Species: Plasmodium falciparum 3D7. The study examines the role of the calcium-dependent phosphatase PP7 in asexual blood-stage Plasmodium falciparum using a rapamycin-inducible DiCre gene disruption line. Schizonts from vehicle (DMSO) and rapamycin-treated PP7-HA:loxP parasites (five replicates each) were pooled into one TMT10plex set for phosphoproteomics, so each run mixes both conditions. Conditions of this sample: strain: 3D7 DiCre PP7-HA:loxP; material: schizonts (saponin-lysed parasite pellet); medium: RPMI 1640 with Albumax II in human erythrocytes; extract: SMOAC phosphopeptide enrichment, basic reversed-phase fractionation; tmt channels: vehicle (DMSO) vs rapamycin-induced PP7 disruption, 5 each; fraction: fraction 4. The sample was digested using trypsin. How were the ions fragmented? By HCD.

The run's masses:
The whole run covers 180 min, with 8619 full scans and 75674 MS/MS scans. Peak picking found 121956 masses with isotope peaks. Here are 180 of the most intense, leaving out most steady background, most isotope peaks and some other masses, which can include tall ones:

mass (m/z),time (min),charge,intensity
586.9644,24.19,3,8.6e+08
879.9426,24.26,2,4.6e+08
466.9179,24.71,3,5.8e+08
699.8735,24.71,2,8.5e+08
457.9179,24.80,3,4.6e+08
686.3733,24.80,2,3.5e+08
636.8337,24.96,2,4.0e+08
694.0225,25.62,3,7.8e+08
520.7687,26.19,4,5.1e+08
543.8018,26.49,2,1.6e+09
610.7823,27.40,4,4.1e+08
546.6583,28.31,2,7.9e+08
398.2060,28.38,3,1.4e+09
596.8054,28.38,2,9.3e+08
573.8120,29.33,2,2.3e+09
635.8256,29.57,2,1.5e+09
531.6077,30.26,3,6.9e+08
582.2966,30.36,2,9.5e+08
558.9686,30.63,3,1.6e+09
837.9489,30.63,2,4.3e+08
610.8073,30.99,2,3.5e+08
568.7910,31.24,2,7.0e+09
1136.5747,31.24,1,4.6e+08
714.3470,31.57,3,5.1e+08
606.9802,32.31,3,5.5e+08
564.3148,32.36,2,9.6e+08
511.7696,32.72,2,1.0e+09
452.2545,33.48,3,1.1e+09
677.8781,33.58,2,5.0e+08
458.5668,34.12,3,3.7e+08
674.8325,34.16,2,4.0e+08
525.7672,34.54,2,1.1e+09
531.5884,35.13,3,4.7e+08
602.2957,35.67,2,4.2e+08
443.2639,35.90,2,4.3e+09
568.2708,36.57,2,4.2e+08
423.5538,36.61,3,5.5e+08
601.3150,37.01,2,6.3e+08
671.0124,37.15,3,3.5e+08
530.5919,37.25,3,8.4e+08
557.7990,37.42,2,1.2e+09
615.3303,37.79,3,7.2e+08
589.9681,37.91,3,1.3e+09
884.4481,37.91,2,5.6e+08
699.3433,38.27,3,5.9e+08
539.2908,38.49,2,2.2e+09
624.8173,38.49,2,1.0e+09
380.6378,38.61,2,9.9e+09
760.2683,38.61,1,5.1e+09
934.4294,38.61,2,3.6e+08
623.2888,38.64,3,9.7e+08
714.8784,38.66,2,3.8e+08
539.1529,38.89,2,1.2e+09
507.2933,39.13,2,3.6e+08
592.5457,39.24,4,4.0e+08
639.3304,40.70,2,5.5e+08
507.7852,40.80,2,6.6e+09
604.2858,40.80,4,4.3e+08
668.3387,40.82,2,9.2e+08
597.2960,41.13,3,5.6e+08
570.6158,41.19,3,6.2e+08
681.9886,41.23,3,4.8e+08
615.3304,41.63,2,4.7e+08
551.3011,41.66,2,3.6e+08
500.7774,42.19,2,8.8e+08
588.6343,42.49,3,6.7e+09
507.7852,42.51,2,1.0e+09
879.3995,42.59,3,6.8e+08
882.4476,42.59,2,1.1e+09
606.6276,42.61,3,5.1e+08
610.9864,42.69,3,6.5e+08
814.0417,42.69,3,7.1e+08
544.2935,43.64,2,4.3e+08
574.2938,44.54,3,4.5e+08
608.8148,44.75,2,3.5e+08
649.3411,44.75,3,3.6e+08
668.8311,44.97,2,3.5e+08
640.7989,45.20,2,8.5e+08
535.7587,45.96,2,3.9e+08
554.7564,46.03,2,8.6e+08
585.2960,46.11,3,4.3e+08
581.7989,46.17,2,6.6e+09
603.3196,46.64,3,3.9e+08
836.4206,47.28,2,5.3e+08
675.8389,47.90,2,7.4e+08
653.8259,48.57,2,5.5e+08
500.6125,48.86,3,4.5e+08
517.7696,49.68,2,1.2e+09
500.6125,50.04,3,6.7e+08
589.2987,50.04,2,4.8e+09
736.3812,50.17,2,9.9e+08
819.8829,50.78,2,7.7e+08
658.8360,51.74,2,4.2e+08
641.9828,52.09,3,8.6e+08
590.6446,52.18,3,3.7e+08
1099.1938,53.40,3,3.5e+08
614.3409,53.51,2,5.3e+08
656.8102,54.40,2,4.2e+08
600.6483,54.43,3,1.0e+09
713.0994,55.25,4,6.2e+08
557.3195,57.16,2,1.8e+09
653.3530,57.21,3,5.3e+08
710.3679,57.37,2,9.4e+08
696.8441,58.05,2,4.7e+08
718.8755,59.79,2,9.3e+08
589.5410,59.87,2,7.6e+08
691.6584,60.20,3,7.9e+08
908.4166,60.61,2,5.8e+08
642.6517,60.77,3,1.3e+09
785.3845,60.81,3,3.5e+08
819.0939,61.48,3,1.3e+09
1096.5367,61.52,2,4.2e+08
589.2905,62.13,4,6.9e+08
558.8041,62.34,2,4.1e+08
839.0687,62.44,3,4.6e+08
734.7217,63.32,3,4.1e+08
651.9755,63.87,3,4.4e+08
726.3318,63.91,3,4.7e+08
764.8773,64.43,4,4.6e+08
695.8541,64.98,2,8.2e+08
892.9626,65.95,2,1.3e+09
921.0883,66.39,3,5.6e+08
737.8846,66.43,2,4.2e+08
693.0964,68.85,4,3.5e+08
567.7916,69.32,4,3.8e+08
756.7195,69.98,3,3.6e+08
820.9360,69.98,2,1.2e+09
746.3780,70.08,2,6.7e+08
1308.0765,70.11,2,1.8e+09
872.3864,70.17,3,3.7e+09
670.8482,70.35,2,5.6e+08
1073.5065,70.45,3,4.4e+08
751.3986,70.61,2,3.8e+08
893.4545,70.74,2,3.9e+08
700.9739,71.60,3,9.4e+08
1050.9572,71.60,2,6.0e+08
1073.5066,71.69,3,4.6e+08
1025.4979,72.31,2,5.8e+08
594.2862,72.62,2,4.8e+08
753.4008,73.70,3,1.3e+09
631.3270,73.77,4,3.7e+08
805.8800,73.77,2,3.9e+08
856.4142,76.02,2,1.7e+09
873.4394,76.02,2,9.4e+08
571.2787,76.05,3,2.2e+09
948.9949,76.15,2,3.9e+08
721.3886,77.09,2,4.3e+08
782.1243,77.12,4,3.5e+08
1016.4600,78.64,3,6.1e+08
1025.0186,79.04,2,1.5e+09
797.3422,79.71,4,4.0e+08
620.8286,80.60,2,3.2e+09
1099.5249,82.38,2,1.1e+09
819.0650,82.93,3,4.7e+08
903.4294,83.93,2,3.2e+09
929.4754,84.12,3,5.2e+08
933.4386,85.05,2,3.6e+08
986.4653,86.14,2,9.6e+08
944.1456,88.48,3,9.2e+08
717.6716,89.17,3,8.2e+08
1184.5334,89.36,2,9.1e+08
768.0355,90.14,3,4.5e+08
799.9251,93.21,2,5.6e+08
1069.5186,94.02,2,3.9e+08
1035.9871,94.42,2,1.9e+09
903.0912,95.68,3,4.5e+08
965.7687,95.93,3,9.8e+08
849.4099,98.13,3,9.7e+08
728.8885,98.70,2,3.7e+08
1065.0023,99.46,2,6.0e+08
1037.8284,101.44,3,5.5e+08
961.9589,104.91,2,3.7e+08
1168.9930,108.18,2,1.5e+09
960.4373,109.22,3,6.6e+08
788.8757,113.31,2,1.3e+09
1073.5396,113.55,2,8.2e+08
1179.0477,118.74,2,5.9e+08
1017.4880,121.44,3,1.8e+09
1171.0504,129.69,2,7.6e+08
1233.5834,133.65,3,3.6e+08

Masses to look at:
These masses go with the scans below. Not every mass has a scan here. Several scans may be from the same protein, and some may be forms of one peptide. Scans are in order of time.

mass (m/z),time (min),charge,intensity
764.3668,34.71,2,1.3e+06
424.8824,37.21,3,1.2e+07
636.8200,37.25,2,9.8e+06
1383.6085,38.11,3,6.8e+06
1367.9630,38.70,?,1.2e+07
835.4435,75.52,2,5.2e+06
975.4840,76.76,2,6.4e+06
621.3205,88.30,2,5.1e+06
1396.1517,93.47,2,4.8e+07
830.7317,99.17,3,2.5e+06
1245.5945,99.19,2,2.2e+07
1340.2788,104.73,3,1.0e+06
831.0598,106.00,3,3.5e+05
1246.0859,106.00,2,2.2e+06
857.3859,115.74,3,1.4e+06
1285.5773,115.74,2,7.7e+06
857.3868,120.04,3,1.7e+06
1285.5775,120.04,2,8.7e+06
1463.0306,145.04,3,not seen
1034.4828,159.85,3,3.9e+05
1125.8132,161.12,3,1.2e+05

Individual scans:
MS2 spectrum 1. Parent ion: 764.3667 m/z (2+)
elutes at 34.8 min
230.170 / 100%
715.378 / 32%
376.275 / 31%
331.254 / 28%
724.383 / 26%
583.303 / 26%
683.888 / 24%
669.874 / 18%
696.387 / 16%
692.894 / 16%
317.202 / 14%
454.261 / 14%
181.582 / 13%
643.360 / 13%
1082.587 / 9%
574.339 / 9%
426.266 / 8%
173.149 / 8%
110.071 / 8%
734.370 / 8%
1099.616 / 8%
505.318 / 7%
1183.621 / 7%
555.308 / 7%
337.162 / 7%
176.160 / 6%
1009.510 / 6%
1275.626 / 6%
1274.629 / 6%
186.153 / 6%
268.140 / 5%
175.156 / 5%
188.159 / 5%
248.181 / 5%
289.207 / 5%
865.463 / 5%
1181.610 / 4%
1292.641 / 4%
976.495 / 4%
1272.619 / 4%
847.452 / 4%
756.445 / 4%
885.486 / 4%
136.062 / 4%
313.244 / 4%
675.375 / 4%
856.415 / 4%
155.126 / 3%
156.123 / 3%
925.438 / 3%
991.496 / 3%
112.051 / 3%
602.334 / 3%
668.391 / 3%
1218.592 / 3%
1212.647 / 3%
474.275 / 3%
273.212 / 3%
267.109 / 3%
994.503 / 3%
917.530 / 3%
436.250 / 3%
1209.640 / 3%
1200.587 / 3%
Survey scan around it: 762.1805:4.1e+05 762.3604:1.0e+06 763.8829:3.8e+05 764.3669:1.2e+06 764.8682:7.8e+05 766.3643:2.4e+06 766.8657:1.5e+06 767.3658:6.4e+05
Interpretation: [TMT6plex]-SHELC[Carbamidomethyl]S[Phospho]EK[TMT6plex]
ID confidence: 99%
Source protein: Protein farnesyltransferase subunit beta (PF3D7_1147500, Q8IHP6)
What each peak is: 230.170: whole tag, 715.378: precursor-98(2+), 376.275: y1, 583.303: b3, 696.387: b4, 317.202: b1, 454.261: b2, 574.339: y3-98, 426.266: a2, 110.071: H immonium, 734.370: y4-98, 505.318: y2, 555.308: a3, 289.207: a1, 976.495: y6-98, 847.452: y5-98, 856.415: b5, 925.438: b6-98, 668.391: a4, 436.250: b2-18

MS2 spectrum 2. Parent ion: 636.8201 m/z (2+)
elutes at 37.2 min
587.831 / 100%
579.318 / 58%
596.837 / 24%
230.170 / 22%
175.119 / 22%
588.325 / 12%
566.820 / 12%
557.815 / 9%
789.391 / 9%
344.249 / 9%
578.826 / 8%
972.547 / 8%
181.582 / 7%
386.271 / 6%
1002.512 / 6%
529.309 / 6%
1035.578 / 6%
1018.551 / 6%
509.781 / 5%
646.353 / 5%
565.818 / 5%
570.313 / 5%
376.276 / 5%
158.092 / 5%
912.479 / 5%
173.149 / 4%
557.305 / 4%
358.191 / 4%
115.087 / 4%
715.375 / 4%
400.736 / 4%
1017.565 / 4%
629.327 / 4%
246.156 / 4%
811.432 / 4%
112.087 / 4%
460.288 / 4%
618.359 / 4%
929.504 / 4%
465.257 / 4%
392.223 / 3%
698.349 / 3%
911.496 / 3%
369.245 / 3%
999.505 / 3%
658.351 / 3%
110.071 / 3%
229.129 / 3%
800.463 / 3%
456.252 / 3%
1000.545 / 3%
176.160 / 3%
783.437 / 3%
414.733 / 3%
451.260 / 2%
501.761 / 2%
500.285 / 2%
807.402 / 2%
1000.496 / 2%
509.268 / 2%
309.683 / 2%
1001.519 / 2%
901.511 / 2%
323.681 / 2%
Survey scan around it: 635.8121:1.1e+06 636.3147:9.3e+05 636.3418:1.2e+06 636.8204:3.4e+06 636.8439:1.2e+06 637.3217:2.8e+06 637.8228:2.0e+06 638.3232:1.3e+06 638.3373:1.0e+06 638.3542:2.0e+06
Interpretation: [TMT6plex]-RMES[Phospho]LTAR
ID confidence: 99%
Source protein: AP2 domain transcription factor AP2-I (PF3D7_1007700, Q8IJW6)
What each peak is: 587.831: precursor-98(2+), 230.170: whole tag, 175.119: y1, 789.391: y7-98, 386.271: b1, 529.309: y5-98, 646.353: b3, 158.092: y1-17, 358.191: b4-98(2+), 715.375: b4-98, 629.327: b3-17, 246.156: y2, 112.087: R-17 immonium, 460.288: y4, 618.359: a3, 929.504: b6-98, 465.257: b6-98(2+), 658.351: y6-98, 229.129: y2-17, 1000.545: b7-98, 414.733: b5-98(2+), 500.285: b2-17

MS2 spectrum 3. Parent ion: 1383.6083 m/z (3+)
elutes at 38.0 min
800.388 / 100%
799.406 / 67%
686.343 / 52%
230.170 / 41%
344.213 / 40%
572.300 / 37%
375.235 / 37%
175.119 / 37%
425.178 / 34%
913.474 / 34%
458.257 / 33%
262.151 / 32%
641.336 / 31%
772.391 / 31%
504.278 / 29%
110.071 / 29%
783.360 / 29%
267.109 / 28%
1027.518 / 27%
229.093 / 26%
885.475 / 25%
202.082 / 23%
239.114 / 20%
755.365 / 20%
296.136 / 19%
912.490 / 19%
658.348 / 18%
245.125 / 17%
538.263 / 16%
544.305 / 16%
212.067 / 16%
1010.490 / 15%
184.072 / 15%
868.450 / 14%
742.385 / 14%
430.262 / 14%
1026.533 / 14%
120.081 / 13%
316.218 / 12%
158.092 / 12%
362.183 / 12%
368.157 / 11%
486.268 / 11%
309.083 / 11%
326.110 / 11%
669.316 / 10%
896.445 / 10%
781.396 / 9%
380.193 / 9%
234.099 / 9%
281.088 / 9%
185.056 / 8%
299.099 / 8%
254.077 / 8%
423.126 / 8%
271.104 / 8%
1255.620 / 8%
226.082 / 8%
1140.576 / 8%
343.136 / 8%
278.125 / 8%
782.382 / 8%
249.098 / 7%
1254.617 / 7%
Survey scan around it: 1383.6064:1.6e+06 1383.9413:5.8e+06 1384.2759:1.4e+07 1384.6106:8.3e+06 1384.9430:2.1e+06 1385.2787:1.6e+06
Interpretation: [TMT6plex]-NNNNNINSNSSSNSNNFDDEQNNNNNNIGTHEISR
ID confidence: 99%
Source protein: Glycerol-3-phosphate dehydrogenase (PF3D7_0306400, O97245)
What each peak is: 800.388: b5, 799.406: y7, 686.343: b4, 230.170: whole tag, 344.213: b1, 572.300: b3, 375.235: y3, 175.119: y1, 425.178: int GTHE, 913.474: b6, 458.257: b2, 262.151: y2, 641.336: y5, 772.391: a5, 504.278: y4, 110.071: H immonium, 783.360: b5-17, 267.109: int HE, 1027.518: b7, 229.093: int NN, 885.475: a6, 202.082: int NS, 239.114: int TH, 296.136: int GTH, 912.490: y8, 658.348: a4, 245.125: y2-17, 544.305: a3, 1010.490: b7-17, 184.072: int NS-18, 742.385: y6, 430.262: a2, 1026.533: y9, 120.081: F immonium, 316.218: a1, 158.092: y1-17, 362.183: int HEI-18, 368.157: int THE, 486.268: y4-18, 669.316: b4-17, 896.445: b6-17, 781.396: y7-18, 380.193: int HEI, 1255.620: y11 13C, 1140.576: y10, 343.136: int NNN, 278.125: int GTH-18, 782.382: b5-18, 249.098: int HE-18, 1254.617: y11

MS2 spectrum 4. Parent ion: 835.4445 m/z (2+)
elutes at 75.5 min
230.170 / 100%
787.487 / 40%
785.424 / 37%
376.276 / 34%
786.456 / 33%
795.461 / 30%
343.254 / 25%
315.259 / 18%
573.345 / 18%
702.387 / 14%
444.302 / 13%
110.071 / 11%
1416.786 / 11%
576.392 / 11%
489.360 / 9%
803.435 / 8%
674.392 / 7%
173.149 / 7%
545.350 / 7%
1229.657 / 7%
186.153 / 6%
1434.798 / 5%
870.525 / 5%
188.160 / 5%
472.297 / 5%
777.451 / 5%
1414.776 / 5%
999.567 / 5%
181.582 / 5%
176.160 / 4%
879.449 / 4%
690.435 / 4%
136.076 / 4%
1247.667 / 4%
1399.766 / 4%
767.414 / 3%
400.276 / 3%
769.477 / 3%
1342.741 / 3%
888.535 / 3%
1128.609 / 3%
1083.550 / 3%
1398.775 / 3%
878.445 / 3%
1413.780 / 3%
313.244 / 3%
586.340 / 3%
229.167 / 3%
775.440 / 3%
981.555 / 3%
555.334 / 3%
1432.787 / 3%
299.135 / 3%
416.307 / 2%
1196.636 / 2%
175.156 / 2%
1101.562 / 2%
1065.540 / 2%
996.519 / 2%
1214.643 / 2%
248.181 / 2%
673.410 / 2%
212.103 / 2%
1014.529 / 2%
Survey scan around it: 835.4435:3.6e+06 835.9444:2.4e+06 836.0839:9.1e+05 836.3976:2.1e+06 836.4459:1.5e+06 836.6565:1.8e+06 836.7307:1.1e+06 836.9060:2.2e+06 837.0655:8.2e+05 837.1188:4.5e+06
Interpretation: [TMT6plex]-LTEET[Phospho]PNSLK[TMT6plex]
ID confidence: 99%
Source protein: AP2 domain transcription factor AP2-I (PF3D7_1007700, Q8IJW6)
What each peak is: 230.170: whole tag, 787.487: y5, 785.424: b5-98, 376.276: y1, 786.456: precursor-98(2+), 343.254: b1, 315.259: a1, 573.345: b3, 702.387: b4, 444.302: b2, 576.392: y3, 489.360: y2, 674.392: a4, 545.350: a3, 1229.657: y9-98, 870.525: y6-98, 999.567: y7-98, 690.435: y4, 769.477: y5-18, 1128.609: y8-98, 1083.550: b8-98, 555.334: b3-18, 299.135: int PNS, 416.307: a2, 1196.636: b9-98, 996.519: b7-98, 673.410: y4-17, 212.103: int PN

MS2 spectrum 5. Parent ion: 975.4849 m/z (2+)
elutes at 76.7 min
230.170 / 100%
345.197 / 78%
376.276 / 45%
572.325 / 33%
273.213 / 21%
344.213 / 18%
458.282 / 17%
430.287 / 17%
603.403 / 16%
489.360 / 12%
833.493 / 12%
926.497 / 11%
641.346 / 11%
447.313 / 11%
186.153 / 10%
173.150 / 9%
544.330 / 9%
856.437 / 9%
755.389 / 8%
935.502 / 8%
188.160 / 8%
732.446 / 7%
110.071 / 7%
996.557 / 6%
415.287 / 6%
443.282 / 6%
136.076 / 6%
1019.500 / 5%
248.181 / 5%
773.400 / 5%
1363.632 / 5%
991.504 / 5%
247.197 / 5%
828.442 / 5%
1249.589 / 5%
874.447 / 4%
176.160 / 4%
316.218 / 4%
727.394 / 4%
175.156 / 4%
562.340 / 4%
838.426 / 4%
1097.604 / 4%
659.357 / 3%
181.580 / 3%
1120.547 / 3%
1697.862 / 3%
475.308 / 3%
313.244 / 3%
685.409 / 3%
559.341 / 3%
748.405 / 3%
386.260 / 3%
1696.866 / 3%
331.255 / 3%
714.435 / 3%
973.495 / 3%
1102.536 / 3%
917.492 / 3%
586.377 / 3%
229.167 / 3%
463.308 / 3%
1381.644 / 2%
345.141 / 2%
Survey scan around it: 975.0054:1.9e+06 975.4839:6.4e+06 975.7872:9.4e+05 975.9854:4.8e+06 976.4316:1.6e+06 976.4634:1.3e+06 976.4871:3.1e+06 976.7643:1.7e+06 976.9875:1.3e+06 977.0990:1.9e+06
Interpretation: [TMT6plex]-DINSNT[Phospho]YTENIK[TMT6plex]
ID confidence: 90%
Other candidates: [TMT6plex]-DINS[Phospho]NTYTENIK[TMT6plex] (10%)
These differ only in where the modification sits.
Source protein: Protein farnesyltransferase subunit beta (PF3D7_1147500, Q8IHP6)
What each peak is for the first candidate: 230.170: whole tag, 345.197: b1, 376.276: y1, 572.325: b3, 458.282: b2, 430.287: a2, 603.403: y3, 489.360: y2, 833.493: y5, 926.497: precursor-98(2+), 641.346: b4-18, 544.330: a3, 856.437: b6-98, 755.389: b5-18, 732.446: y4, 996.557: y6, 136.076: Y immonium, 1019.500: b7-98, 773.400: b5, 1363.632: b10-98, 1249.589: b9-98, 659.357: b4, 1120.547: b8-98, 714.435: y4-18, 586.377: y3-17, 345.141: int TEN

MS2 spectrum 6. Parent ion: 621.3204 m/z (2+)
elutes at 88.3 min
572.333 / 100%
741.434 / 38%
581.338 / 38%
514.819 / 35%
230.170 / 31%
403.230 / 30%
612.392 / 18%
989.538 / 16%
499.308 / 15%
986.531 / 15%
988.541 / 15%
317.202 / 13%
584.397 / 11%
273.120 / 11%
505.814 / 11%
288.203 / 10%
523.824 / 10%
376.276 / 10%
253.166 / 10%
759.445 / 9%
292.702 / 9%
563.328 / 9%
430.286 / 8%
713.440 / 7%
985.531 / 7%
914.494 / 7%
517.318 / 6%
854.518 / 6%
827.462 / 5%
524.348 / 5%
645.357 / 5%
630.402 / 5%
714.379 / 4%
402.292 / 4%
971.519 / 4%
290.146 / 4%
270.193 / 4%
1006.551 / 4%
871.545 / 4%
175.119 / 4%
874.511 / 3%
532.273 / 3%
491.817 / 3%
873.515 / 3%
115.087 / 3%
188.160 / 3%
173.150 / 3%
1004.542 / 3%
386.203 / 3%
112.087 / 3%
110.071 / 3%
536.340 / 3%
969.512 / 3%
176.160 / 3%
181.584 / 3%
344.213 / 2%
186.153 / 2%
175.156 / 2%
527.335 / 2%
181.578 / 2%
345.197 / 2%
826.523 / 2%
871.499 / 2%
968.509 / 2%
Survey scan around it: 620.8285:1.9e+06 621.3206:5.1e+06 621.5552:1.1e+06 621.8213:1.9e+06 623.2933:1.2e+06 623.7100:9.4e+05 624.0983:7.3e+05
Interpretation: [TMT6plex]-SLS[Phospho]LDELR
ID confidence: 90%
Other candidates: [TMT6plex]-SLS[Phospho]LEDLR (5%)
The order of two neighbouring residues is in doubt.
Source protein: Erythrocyte membrane protein 1 (var, Q6S8U6)
What each peak is for the first candidate: 572.333: precursor-98(2+), 230.170: whole tag, 612.392: b4-98, 499.308: b3-98, 317.202: b1, 288.203: y2, 430.286: b2, 827.462: y7-98, 645.357: y5, 714.379: y6-98, 402.292: a2, 270.193: y2-18, 175.119: y1, 532.273: y4, 112.087: R-17 immonium

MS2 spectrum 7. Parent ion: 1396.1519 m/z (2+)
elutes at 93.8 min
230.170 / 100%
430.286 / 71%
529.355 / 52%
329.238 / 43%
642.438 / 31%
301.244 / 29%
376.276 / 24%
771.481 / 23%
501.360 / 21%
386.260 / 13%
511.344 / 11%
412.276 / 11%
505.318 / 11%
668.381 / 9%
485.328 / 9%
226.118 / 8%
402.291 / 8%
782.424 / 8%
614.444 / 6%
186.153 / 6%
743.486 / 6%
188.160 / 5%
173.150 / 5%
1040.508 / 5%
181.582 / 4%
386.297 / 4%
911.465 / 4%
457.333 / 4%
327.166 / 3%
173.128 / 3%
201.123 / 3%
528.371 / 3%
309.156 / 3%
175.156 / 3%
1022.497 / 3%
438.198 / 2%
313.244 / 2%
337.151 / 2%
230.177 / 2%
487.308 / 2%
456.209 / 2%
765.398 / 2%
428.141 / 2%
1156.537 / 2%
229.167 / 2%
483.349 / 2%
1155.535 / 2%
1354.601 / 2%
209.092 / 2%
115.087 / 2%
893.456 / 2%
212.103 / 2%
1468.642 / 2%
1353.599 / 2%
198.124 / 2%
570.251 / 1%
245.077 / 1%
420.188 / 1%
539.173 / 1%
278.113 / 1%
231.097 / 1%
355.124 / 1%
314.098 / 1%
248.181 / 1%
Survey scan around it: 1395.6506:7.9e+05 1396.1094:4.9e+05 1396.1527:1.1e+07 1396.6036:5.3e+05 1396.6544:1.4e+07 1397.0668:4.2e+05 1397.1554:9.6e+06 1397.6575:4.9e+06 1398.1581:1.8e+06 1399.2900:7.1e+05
Interpretation: [TMT6plex]-VTVLEPQTENS[Phospho]EDEENYEK[TMT6plex]
ID confidence: 65%
Other candidates: [TMT6plex]-VTVLEPQT[Phospho]ENSEDEENYEK[TMT6plex] (35%)
These differ only in where the modification sits.
Source protein: EMP1 trafficking protein-7 (PTP7, O97336)
What each peak is for the first candidate: 230.170: whole tag, 430.286: b2, 529.355: b3, 329.238: b1, 642.438: b4, 301.244: a1, 376.276: y1, 771.481: b5, 501.360: a3, 511.344: b3-18, 412.276: b2-18, 505.318: y2, 668.381: y3, 226.118: int PQ, 402.291: a2, 782.424: y4, 614.444: a4, 743.486: a5, 1040.508: y6, 911.465: y5, 327.166: int PQT, 173.128: int TV-28, 201.123: int TV, 309.156: int PQT-18, 1022.497: y6-18, 487.308: y2-18, 456.209: int EPQT, 765.398: y4-17, 1156.537: y7 13C, 1155.535: y7, 1354.601: y9-98 13C, 893.456: y5-18, 1353.599: y9-98, 198.124: int PQ-28, 570.251: int PQTEN, 245.077: int ED, 278.113: int NY, 231.097: int TE

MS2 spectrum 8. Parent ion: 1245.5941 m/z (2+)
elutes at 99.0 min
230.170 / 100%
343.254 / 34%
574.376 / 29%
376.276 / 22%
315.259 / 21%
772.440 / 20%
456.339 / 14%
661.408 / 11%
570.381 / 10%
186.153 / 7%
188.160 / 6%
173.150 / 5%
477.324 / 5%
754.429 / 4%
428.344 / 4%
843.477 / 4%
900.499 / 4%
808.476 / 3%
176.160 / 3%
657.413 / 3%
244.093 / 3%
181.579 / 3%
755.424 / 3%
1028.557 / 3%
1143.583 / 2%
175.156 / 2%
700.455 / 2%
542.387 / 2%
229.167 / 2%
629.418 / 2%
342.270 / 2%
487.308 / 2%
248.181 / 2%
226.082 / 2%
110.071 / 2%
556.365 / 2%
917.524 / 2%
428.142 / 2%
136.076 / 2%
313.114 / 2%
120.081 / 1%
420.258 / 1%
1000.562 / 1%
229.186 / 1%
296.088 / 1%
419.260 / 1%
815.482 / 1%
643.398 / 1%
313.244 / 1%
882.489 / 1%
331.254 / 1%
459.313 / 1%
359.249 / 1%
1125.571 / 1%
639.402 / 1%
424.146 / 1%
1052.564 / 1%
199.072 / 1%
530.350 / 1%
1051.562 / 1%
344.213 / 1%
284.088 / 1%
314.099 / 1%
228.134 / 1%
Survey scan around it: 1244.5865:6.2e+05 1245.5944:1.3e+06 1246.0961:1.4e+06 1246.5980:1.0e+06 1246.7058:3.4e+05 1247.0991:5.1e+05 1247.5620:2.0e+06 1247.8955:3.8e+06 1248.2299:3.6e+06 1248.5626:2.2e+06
Interpretation: [TMT6plex]-LLNSDAGQDS[Phospho]ENEFSPTK[TMT6plex]
ID confidence: 99%
Source protein: AP2 domain transcription factor AP2-I (PF3D7_1007700, Q8IJW6)
What each peak is: 230.170: whole tag, 343.254: b1, 574.376: y3, 376.276: y1, 315.259: a1, 772.440: b5, 456.339: b2, 661.408: y4, 570.381: b3, 477.324: y2, 754.429: b5-18, 428.344: a2, 843.477: b6, 900.499: b7, 808.476: y5, 657.413: b4, 244.093: int QD, 1028.557: b8, 1143.583: b9, 542.387: a3, 629.418: a4, 556.365: y3-18, 120.081: F immonium, 1000.562: a8, 815.482: a6, 643.398: y4-18, 882.489: b7-18, 459.313: y2-18, 359.249: y1-17, 1125.571: b9-18, 639.402: b4-18, 1052.564: y7 13C, 1051.562: y7, 228.134: int LN

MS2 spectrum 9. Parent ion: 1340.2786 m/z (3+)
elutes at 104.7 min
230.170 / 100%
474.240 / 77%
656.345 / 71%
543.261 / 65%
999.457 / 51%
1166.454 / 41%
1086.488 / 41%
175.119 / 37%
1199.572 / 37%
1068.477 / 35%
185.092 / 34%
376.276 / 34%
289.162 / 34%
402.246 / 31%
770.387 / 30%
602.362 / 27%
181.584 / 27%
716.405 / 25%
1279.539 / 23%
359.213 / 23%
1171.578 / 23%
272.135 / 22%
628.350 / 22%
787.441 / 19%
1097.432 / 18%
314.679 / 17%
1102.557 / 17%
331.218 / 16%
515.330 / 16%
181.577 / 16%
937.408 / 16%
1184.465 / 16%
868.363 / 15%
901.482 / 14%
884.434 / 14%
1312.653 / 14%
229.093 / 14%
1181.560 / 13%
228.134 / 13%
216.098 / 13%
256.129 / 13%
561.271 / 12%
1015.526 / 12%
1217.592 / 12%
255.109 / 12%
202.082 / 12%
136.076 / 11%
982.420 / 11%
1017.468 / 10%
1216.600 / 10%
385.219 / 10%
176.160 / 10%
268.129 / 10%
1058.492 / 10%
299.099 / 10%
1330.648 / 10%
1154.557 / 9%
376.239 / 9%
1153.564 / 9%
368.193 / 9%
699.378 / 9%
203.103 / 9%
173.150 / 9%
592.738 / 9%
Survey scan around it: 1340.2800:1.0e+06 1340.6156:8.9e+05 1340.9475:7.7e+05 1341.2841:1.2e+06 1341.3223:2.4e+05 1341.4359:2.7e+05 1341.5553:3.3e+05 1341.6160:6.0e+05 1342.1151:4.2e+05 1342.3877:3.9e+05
Interpretation: [TMT6plex]-EDS[Phospho]INNDSIITTTTATNINSC[Carbamidomethyl]NNNSNNANSLLNR
ID confidence: 99%
Source protein: AP2 domain transcription factor AP2-I (PF3D7_1007700, Q8IJW6)
What each peak is: 230.170: whole tag, 474.240: b2, 656.345: b4-98, 543.261: b3-98, 999.457: b7-98, 1166.454: b8-18, 1086.488: b8-98, 175.119: y1, 1199.572: b9-98, 185.092: int TT-18, 289.162: y2, 402.246: y3, 770.387: b5-98, 602.362: y5, 716.405: y6, 1279.539: b9-18, 359.213: b1, 272.135: y2-17, 787.441: y7, 1097.432: b7, 1102.557: y10, 331.218: a1, 515.330: y4, 1184.465: b8, 868.363: b5, 901.482: y8, 884.434: b6-98, 1312.653: b10-98, 229.093: int NN, 228.134: int IN, 216.098: int TN, 1015.526: y9, 202.082: int NS, 1216.600: y11, 385.219: y3-17, 1058.492: y19-18(2+), 1330.648: y12, 699.378: y6-17, 203.103: int TT

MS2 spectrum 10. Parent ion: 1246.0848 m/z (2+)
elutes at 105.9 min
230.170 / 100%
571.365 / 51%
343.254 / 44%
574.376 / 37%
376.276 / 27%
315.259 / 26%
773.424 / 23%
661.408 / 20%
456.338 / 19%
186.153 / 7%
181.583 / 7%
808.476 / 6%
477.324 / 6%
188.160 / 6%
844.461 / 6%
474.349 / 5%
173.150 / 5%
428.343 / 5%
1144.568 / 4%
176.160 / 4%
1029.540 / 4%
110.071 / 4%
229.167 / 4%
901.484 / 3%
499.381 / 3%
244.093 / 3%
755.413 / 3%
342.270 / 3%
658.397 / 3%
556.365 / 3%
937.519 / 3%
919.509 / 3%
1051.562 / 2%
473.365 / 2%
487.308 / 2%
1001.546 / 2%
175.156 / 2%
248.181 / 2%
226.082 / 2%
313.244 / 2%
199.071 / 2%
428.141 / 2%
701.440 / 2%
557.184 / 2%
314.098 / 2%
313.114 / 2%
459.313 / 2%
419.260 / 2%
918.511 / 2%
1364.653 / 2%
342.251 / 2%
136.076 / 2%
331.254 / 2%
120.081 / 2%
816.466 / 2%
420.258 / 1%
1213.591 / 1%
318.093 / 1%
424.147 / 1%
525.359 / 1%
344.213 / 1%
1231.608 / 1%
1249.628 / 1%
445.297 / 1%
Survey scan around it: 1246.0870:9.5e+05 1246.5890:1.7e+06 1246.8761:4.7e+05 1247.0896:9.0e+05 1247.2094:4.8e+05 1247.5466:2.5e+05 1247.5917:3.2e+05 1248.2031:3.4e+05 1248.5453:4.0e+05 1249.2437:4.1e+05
Compared with scan 8, this peptide measures about 0.98 Da heavier. Shared peaks include scan 8's b1, b2, y1, y2, y3, y4, y5 and y7. Shifted by that mass: scan 8's b3 to 571.365.
Interpretation: [TMT6plex]-LLN[Deamidated]S[Phospho]DAGQDSENEFSPTK[TMT6plex]
ID confidence: 90%
Source protein: AP2 domain transcription factor AP2-I (PF3D7_1007700, Q8IJW6)
What each peak is: 230.170: whole tag, 571.365: b3, 343.254: b1, 574.376: y3, 376.276: y1, 315.259: a1, 661.408: y4, 456.338: b2, 808.476: y5, 477.324: y2, 428.343: a2, 244.093: int QD, 755.413: b5-98, 556.365: y3-18, 937.519: y6, 919.509: y6-18, 1051.562: y7, 459.313: y2-18, 1364.653: y10-18, 120.081: F immonium, 1213.591: b10-98, 1249.628: y9-18

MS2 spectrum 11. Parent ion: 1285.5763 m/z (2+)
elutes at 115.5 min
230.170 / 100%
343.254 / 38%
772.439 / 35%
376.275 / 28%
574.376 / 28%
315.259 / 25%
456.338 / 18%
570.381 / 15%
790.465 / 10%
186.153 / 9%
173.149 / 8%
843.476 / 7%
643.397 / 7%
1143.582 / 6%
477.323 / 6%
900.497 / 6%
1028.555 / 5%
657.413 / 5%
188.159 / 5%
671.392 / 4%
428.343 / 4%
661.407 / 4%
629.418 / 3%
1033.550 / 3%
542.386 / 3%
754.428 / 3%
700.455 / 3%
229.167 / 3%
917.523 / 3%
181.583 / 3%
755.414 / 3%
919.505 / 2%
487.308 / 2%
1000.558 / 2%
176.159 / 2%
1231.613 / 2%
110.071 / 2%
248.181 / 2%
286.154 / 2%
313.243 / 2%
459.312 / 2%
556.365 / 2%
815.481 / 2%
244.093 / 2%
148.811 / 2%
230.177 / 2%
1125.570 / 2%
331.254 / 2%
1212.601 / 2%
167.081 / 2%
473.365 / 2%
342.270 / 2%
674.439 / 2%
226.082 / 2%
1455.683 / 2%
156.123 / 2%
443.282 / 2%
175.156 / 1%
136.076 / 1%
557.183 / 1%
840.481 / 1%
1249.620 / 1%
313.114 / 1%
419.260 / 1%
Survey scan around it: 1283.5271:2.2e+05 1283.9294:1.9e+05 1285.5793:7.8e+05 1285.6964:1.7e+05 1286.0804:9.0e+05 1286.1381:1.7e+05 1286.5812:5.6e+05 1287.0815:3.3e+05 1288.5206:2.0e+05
Compared with scan 8, this peptide measures about 79.96 Da heavier. Shared peaks include that scan's b5, b6, b7, b8, b9, y1, y2 and y3.
Interpretation: [TMT6plex]-LLNSDAGQDS[Phospho]ENEFS[Phospho]PTK[TMT6plex]
ID confidence: 99%
Source protein: AP2 domain transcription factor AP2-I (PF3D7_1007700, Q8IJW6)
What each peak is: 230.170: whole tag, 343.254: b1, 772.439: b5, 376.275: y1, 574.376: y3, 315.259: a1, 456.338: b2, 570.381: b3, 790.465: y5-98, 843.476: b6, 643.397: y4-98, 1143.582: b9, 477.323: y2, 900.497: b7, 1028.555: b8, 657.413: b4, 428.343: a2, 629.418: a4, 1033.550: y7-98, 542.386: a3, 754.428: b5-18, 755.414: b5-17, 919.505: y6-98, 1000.558: a8, 459.312: y2-18, 556.365: y3-18, 815.481: a6, 244.093: int QD, 1125.570: b9-18, 1212.601: b10-98, 1455.683: b12-98

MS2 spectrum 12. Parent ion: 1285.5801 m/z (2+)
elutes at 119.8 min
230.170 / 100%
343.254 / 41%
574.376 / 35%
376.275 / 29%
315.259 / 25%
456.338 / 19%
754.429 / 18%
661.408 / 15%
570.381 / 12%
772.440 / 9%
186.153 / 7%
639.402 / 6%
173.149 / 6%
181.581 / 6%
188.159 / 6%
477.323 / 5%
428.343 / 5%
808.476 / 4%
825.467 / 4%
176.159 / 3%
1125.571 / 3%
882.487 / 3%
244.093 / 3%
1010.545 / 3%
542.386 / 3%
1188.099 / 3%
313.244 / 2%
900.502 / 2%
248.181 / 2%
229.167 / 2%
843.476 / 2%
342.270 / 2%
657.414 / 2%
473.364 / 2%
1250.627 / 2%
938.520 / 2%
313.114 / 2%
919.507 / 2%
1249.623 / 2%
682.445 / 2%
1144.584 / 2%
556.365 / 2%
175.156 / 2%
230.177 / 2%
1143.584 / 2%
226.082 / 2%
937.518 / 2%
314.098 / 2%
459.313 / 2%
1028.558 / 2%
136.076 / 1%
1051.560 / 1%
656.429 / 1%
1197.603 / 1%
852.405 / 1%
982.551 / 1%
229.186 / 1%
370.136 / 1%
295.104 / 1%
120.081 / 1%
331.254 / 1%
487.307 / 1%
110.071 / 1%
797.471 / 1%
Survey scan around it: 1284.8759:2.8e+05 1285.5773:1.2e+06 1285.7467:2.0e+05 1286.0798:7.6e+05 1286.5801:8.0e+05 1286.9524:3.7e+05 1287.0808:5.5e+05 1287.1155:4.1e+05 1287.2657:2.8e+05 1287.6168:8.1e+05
The same precursor as scan 11, but 4 min later. A modification may sit on another residue here, which would move the fragments between the two sites. Recurring here: that scan's b1, b2, b3, y1, y2 and y3.
Interpretation: [TMT6plex]-LLNS[Phospho]DAGQDS[Phospho]ENEFSPTK[TMT6plex]
ID confidence: 99%
Source protein: AP2 domain transcription factor AP2-I (PF3D7_1007700, Q8IJW6)
What each peak is: 230.170: whole tag, 343.254: b1, 574.376: y3, 376.275: y1, 315.259: a1, 456.338: b2, 754.429: b5-98, 661.408: y4, 570.381: b3, 639.402: b4-98, 477.323: y2, 428.343: a2, 808.476: y5, 825.467: b6-98, 1125.571: b9-98, 882.487: b7-98, 244.093: int QD, 1010.545: b8-98, 542.386: a3, 1250.627: y9-98 13C, 938.520: y6 13C, 919.507: y6-18, 1249.623: y9-98, 556.365: y3-18, 937.518: y6, 459.313: y2-18, 1051.560: y7, 852.405: b5, 120.081: F immonium

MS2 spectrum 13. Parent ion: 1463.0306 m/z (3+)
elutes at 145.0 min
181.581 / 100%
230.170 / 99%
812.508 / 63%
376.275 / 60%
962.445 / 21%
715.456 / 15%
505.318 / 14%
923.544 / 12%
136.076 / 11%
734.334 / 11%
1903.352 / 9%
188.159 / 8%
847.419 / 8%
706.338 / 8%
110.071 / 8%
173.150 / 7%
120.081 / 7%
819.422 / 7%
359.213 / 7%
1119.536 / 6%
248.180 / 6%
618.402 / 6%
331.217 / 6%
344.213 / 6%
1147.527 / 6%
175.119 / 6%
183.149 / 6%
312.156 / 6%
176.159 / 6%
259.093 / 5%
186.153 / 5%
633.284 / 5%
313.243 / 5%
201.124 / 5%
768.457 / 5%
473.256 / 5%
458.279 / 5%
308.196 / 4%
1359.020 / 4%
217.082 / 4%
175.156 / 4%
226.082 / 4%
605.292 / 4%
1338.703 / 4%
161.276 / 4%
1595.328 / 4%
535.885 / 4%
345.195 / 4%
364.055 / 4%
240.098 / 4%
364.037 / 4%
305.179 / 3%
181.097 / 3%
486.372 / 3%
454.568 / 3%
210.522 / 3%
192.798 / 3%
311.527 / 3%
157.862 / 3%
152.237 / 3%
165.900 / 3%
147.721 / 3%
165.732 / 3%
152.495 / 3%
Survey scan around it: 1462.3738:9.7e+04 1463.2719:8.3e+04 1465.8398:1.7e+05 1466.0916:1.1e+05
Interpretation: [TMT6plex]-ENC[Carbamidomethyl]TLN[Deamidated]GQS[Phospho]TILM[Oxidation]NSNEENDETALDTIIQPPIEK[TMT6plex]
ID confidence: 90%
Source protein: AP2 domain transcription factor AP2-I (PF3D7_1007700, Q8IJW6)
What each peak is: 230.170: whole tag, 812.508: y5, 376.275: y1, 962.445: b6, 715.456: y4, 505.318: y2, 923.544: y6-17, 734.334: b4, 847.419: b5, 706.338: a4, 819.422: a5, 359.213: b1, 1119.536: a8, 618.402: y3, 331.217: a1, 1147.527: b8, 633.284: b3, 473.256: b2, 308.196: int PPI, 605.292: a3

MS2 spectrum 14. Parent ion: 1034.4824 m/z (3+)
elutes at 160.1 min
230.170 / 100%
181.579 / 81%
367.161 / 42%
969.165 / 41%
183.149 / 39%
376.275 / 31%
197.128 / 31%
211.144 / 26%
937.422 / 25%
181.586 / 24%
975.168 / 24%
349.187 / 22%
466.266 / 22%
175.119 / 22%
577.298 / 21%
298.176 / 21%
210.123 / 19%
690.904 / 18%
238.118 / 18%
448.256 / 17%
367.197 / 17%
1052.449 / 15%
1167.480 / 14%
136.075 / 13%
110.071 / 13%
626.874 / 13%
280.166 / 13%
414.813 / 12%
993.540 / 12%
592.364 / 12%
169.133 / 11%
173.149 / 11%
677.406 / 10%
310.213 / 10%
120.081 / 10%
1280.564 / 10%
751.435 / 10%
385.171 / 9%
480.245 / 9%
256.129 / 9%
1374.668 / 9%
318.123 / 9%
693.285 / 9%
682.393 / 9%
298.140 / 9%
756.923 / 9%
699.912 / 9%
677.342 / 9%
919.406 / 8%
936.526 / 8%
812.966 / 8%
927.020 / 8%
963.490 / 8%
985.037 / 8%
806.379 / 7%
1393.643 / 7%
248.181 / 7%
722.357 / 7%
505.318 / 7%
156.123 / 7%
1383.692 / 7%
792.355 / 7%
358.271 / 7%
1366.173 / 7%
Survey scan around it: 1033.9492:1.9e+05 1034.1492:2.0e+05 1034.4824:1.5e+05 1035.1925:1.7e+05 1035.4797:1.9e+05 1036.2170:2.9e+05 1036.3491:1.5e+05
Interpretation: [TMT6plex]-RK[TMT6plex]LS[Phospho]EES[Phospho]QMLLDDMEQTLC[Carbamidomethyl]R isolated at M+1
ID confidence: 90%
Source protein: AP2 domain transcription factor AP2-I (PF3D7_1007700, Q8IJW6)
What each peak is: 230.170: whole tag, 937.422: y7, 175.119: y1, 1052.449: y8, 1167.480: y9, 592.364: b6-98(2+), 1280.564: y10, 318.123: y2-17, 677.342: y5, 919.406: y7-18, 806.379: y6, 1393.643: y11, 358.271: a1

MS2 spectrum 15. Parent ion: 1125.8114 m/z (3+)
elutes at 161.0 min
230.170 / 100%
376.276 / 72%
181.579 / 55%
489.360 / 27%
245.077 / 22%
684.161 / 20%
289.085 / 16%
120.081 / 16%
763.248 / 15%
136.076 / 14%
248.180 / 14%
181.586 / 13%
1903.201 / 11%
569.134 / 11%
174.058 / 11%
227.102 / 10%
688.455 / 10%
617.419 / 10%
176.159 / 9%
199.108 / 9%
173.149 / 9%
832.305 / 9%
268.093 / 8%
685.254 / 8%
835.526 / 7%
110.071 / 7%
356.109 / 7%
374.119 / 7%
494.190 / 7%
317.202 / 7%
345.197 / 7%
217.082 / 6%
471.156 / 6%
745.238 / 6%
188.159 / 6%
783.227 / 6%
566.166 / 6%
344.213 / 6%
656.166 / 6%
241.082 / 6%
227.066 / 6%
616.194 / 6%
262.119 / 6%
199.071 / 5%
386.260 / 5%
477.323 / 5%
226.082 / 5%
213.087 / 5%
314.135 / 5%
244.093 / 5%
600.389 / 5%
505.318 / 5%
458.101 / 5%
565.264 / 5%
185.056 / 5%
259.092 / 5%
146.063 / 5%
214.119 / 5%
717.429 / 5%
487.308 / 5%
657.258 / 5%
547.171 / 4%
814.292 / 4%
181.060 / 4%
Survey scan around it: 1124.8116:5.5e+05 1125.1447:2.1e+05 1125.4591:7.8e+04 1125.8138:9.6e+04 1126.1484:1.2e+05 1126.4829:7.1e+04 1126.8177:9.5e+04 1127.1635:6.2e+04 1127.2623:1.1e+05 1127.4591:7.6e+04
Interpretation: unidentified

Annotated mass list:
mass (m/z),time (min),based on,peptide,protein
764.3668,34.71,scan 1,[TMT6plex]-SHELC[Carbamidomethyl]S[Phospho]EK[TMT6plex],Protein farnesyltransferase subunit beta (Q8IHP6)
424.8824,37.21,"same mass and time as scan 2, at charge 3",[TMT6plex]-RMES[Phospho]LTAR,AP2 domain transcription factor AP2-I (Q8IJW6)
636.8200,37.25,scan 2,[TMT6plex]-RMES[Phospho]LTAR,AP2 domain transcription factor AP2-I (Q8IJW6)
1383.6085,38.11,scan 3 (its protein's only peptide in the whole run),[TMT6plex]-NNNNNINSNSSSNSNNFDDEQNNNNNNIGTHEISR,Glycerol-3-phosphate dehydrogenase (O97245) (rests on one peptide)
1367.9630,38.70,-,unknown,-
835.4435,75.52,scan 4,[TMT6plex]-LTEET[Phospho]PNSLK[TMT6plex],AP2 domain transcription factor AP2-I (Q8IJW6)
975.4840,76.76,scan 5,[TMT6plex]-DINSNT[Phospho]YTENIK[TMT6plex] (site uncertain),Protein farnesyltransferase subunit beta (Q8IHP6)
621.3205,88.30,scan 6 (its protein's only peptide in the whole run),[TMT6plex]-SLS[Phospho]LDELR,var (rests on one peptide)
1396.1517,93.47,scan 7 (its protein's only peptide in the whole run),[TMT6plex]-VTVLEPQTENS[Phospho]EDEENYEK[TMT6plex] (site uncertain),PTP7 (rests on one peptide)
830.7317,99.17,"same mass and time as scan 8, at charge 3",[TMT6plex]-LLNSDAGQDS[Phospho]ENEFSPTK[TMT6plex],AP2 domain transcription factor AP2-I (Q8IJW6)
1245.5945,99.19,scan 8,[TMT6plex]-LLNSDAGQDS[Phospho]ENEFSPTK[TMT6plex],AP2 domain transcription factor AP2-I (Q8IJW6)
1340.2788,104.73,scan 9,[TMT6plex]-EDS[Phospho]INNDSIITTTTATNINSC[Carbamidomethyl]NNNSNNANSLLNR,AP2 domain transcription factor AP2-I (Q8IJW6)
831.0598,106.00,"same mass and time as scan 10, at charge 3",[TMT6plex]-LLN[Deamidated]S[Phospho]DAGQDSENEFSPTK[TMT6plex],AP2 domain transcription factor AP2-I (Q8IJW6)
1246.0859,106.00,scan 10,[TMT6plex]-LLN[Deamidated]S[Phospho]DAGQDSENEFSPTK[TMT6plex],AP2 domain transcription factor AP2-I (Q8IJW6)
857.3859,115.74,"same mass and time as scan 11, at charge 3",[TMT6plex]-LLNSDAGQDS[Phospho]ENEFS[Phospho]PTK[TMT6plex],AP2 domain transcription factor AP2-I (Q8IJW6)
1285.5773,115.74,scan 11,[TMT6plex]-LLNSDAGQDS[Phospho]ENEFS[Phospho]PTK[TMT6plex],AP2 domain transcription factor AP2-I (Q8IJW6)
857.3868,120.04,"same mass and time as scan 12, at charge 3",[TMT6plex]-LLNS[Phospho]DAGQDS[Phospho]ENEFSPTK[TMT6plex],AP2 domain transcription factor AP2-I (Q8IJW6)
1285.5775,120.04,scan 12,[TMT6plex]-LLNS[Phospho]DAGQDS[Phospho]ENEFSPTK[TMT6plex],AP2 domain transcription factor AP2-I (Q8IJW6)
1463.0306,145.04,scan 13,[TMT6plex]-ENC[Carbamidomethyl]TLN[Deamidated]GQS[Phospho]TILM[Oxidation]NSNEENDETALDTIIQPPIEK[TMT6plex],AP2 domain transcription factor AP2-I (Q8IJW6)
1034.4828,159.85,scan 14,[TMT6plex]-RK[TMT6plex]LS[Phospho]EES[Phospho]QMLLDDMEQTLC[Carbamidomethyl]R isolated at M+1,AP2 domain transcription factor AP2-I (Q8IJW6)
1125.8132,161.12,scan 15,unknown,-

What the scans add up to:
- Scans 1 and 5: 2 peptides of Protein farnesyltransferase subunit beta (PF3D7_1147500, Q8IHP6). These scans cover residues 713-732 of its 923 residues.
- Scans 2, 4, 8, 9, 10, 11, 12, 13 and 14: 6 peptides of AP2 domain transcription factor AP2-I (PF3D7_1007700, Q8IJW6). These scans cover residues 285-294, 732-751, 904-921, 930-937, 1206-1239 and 1490-1523 of its 1597 residues.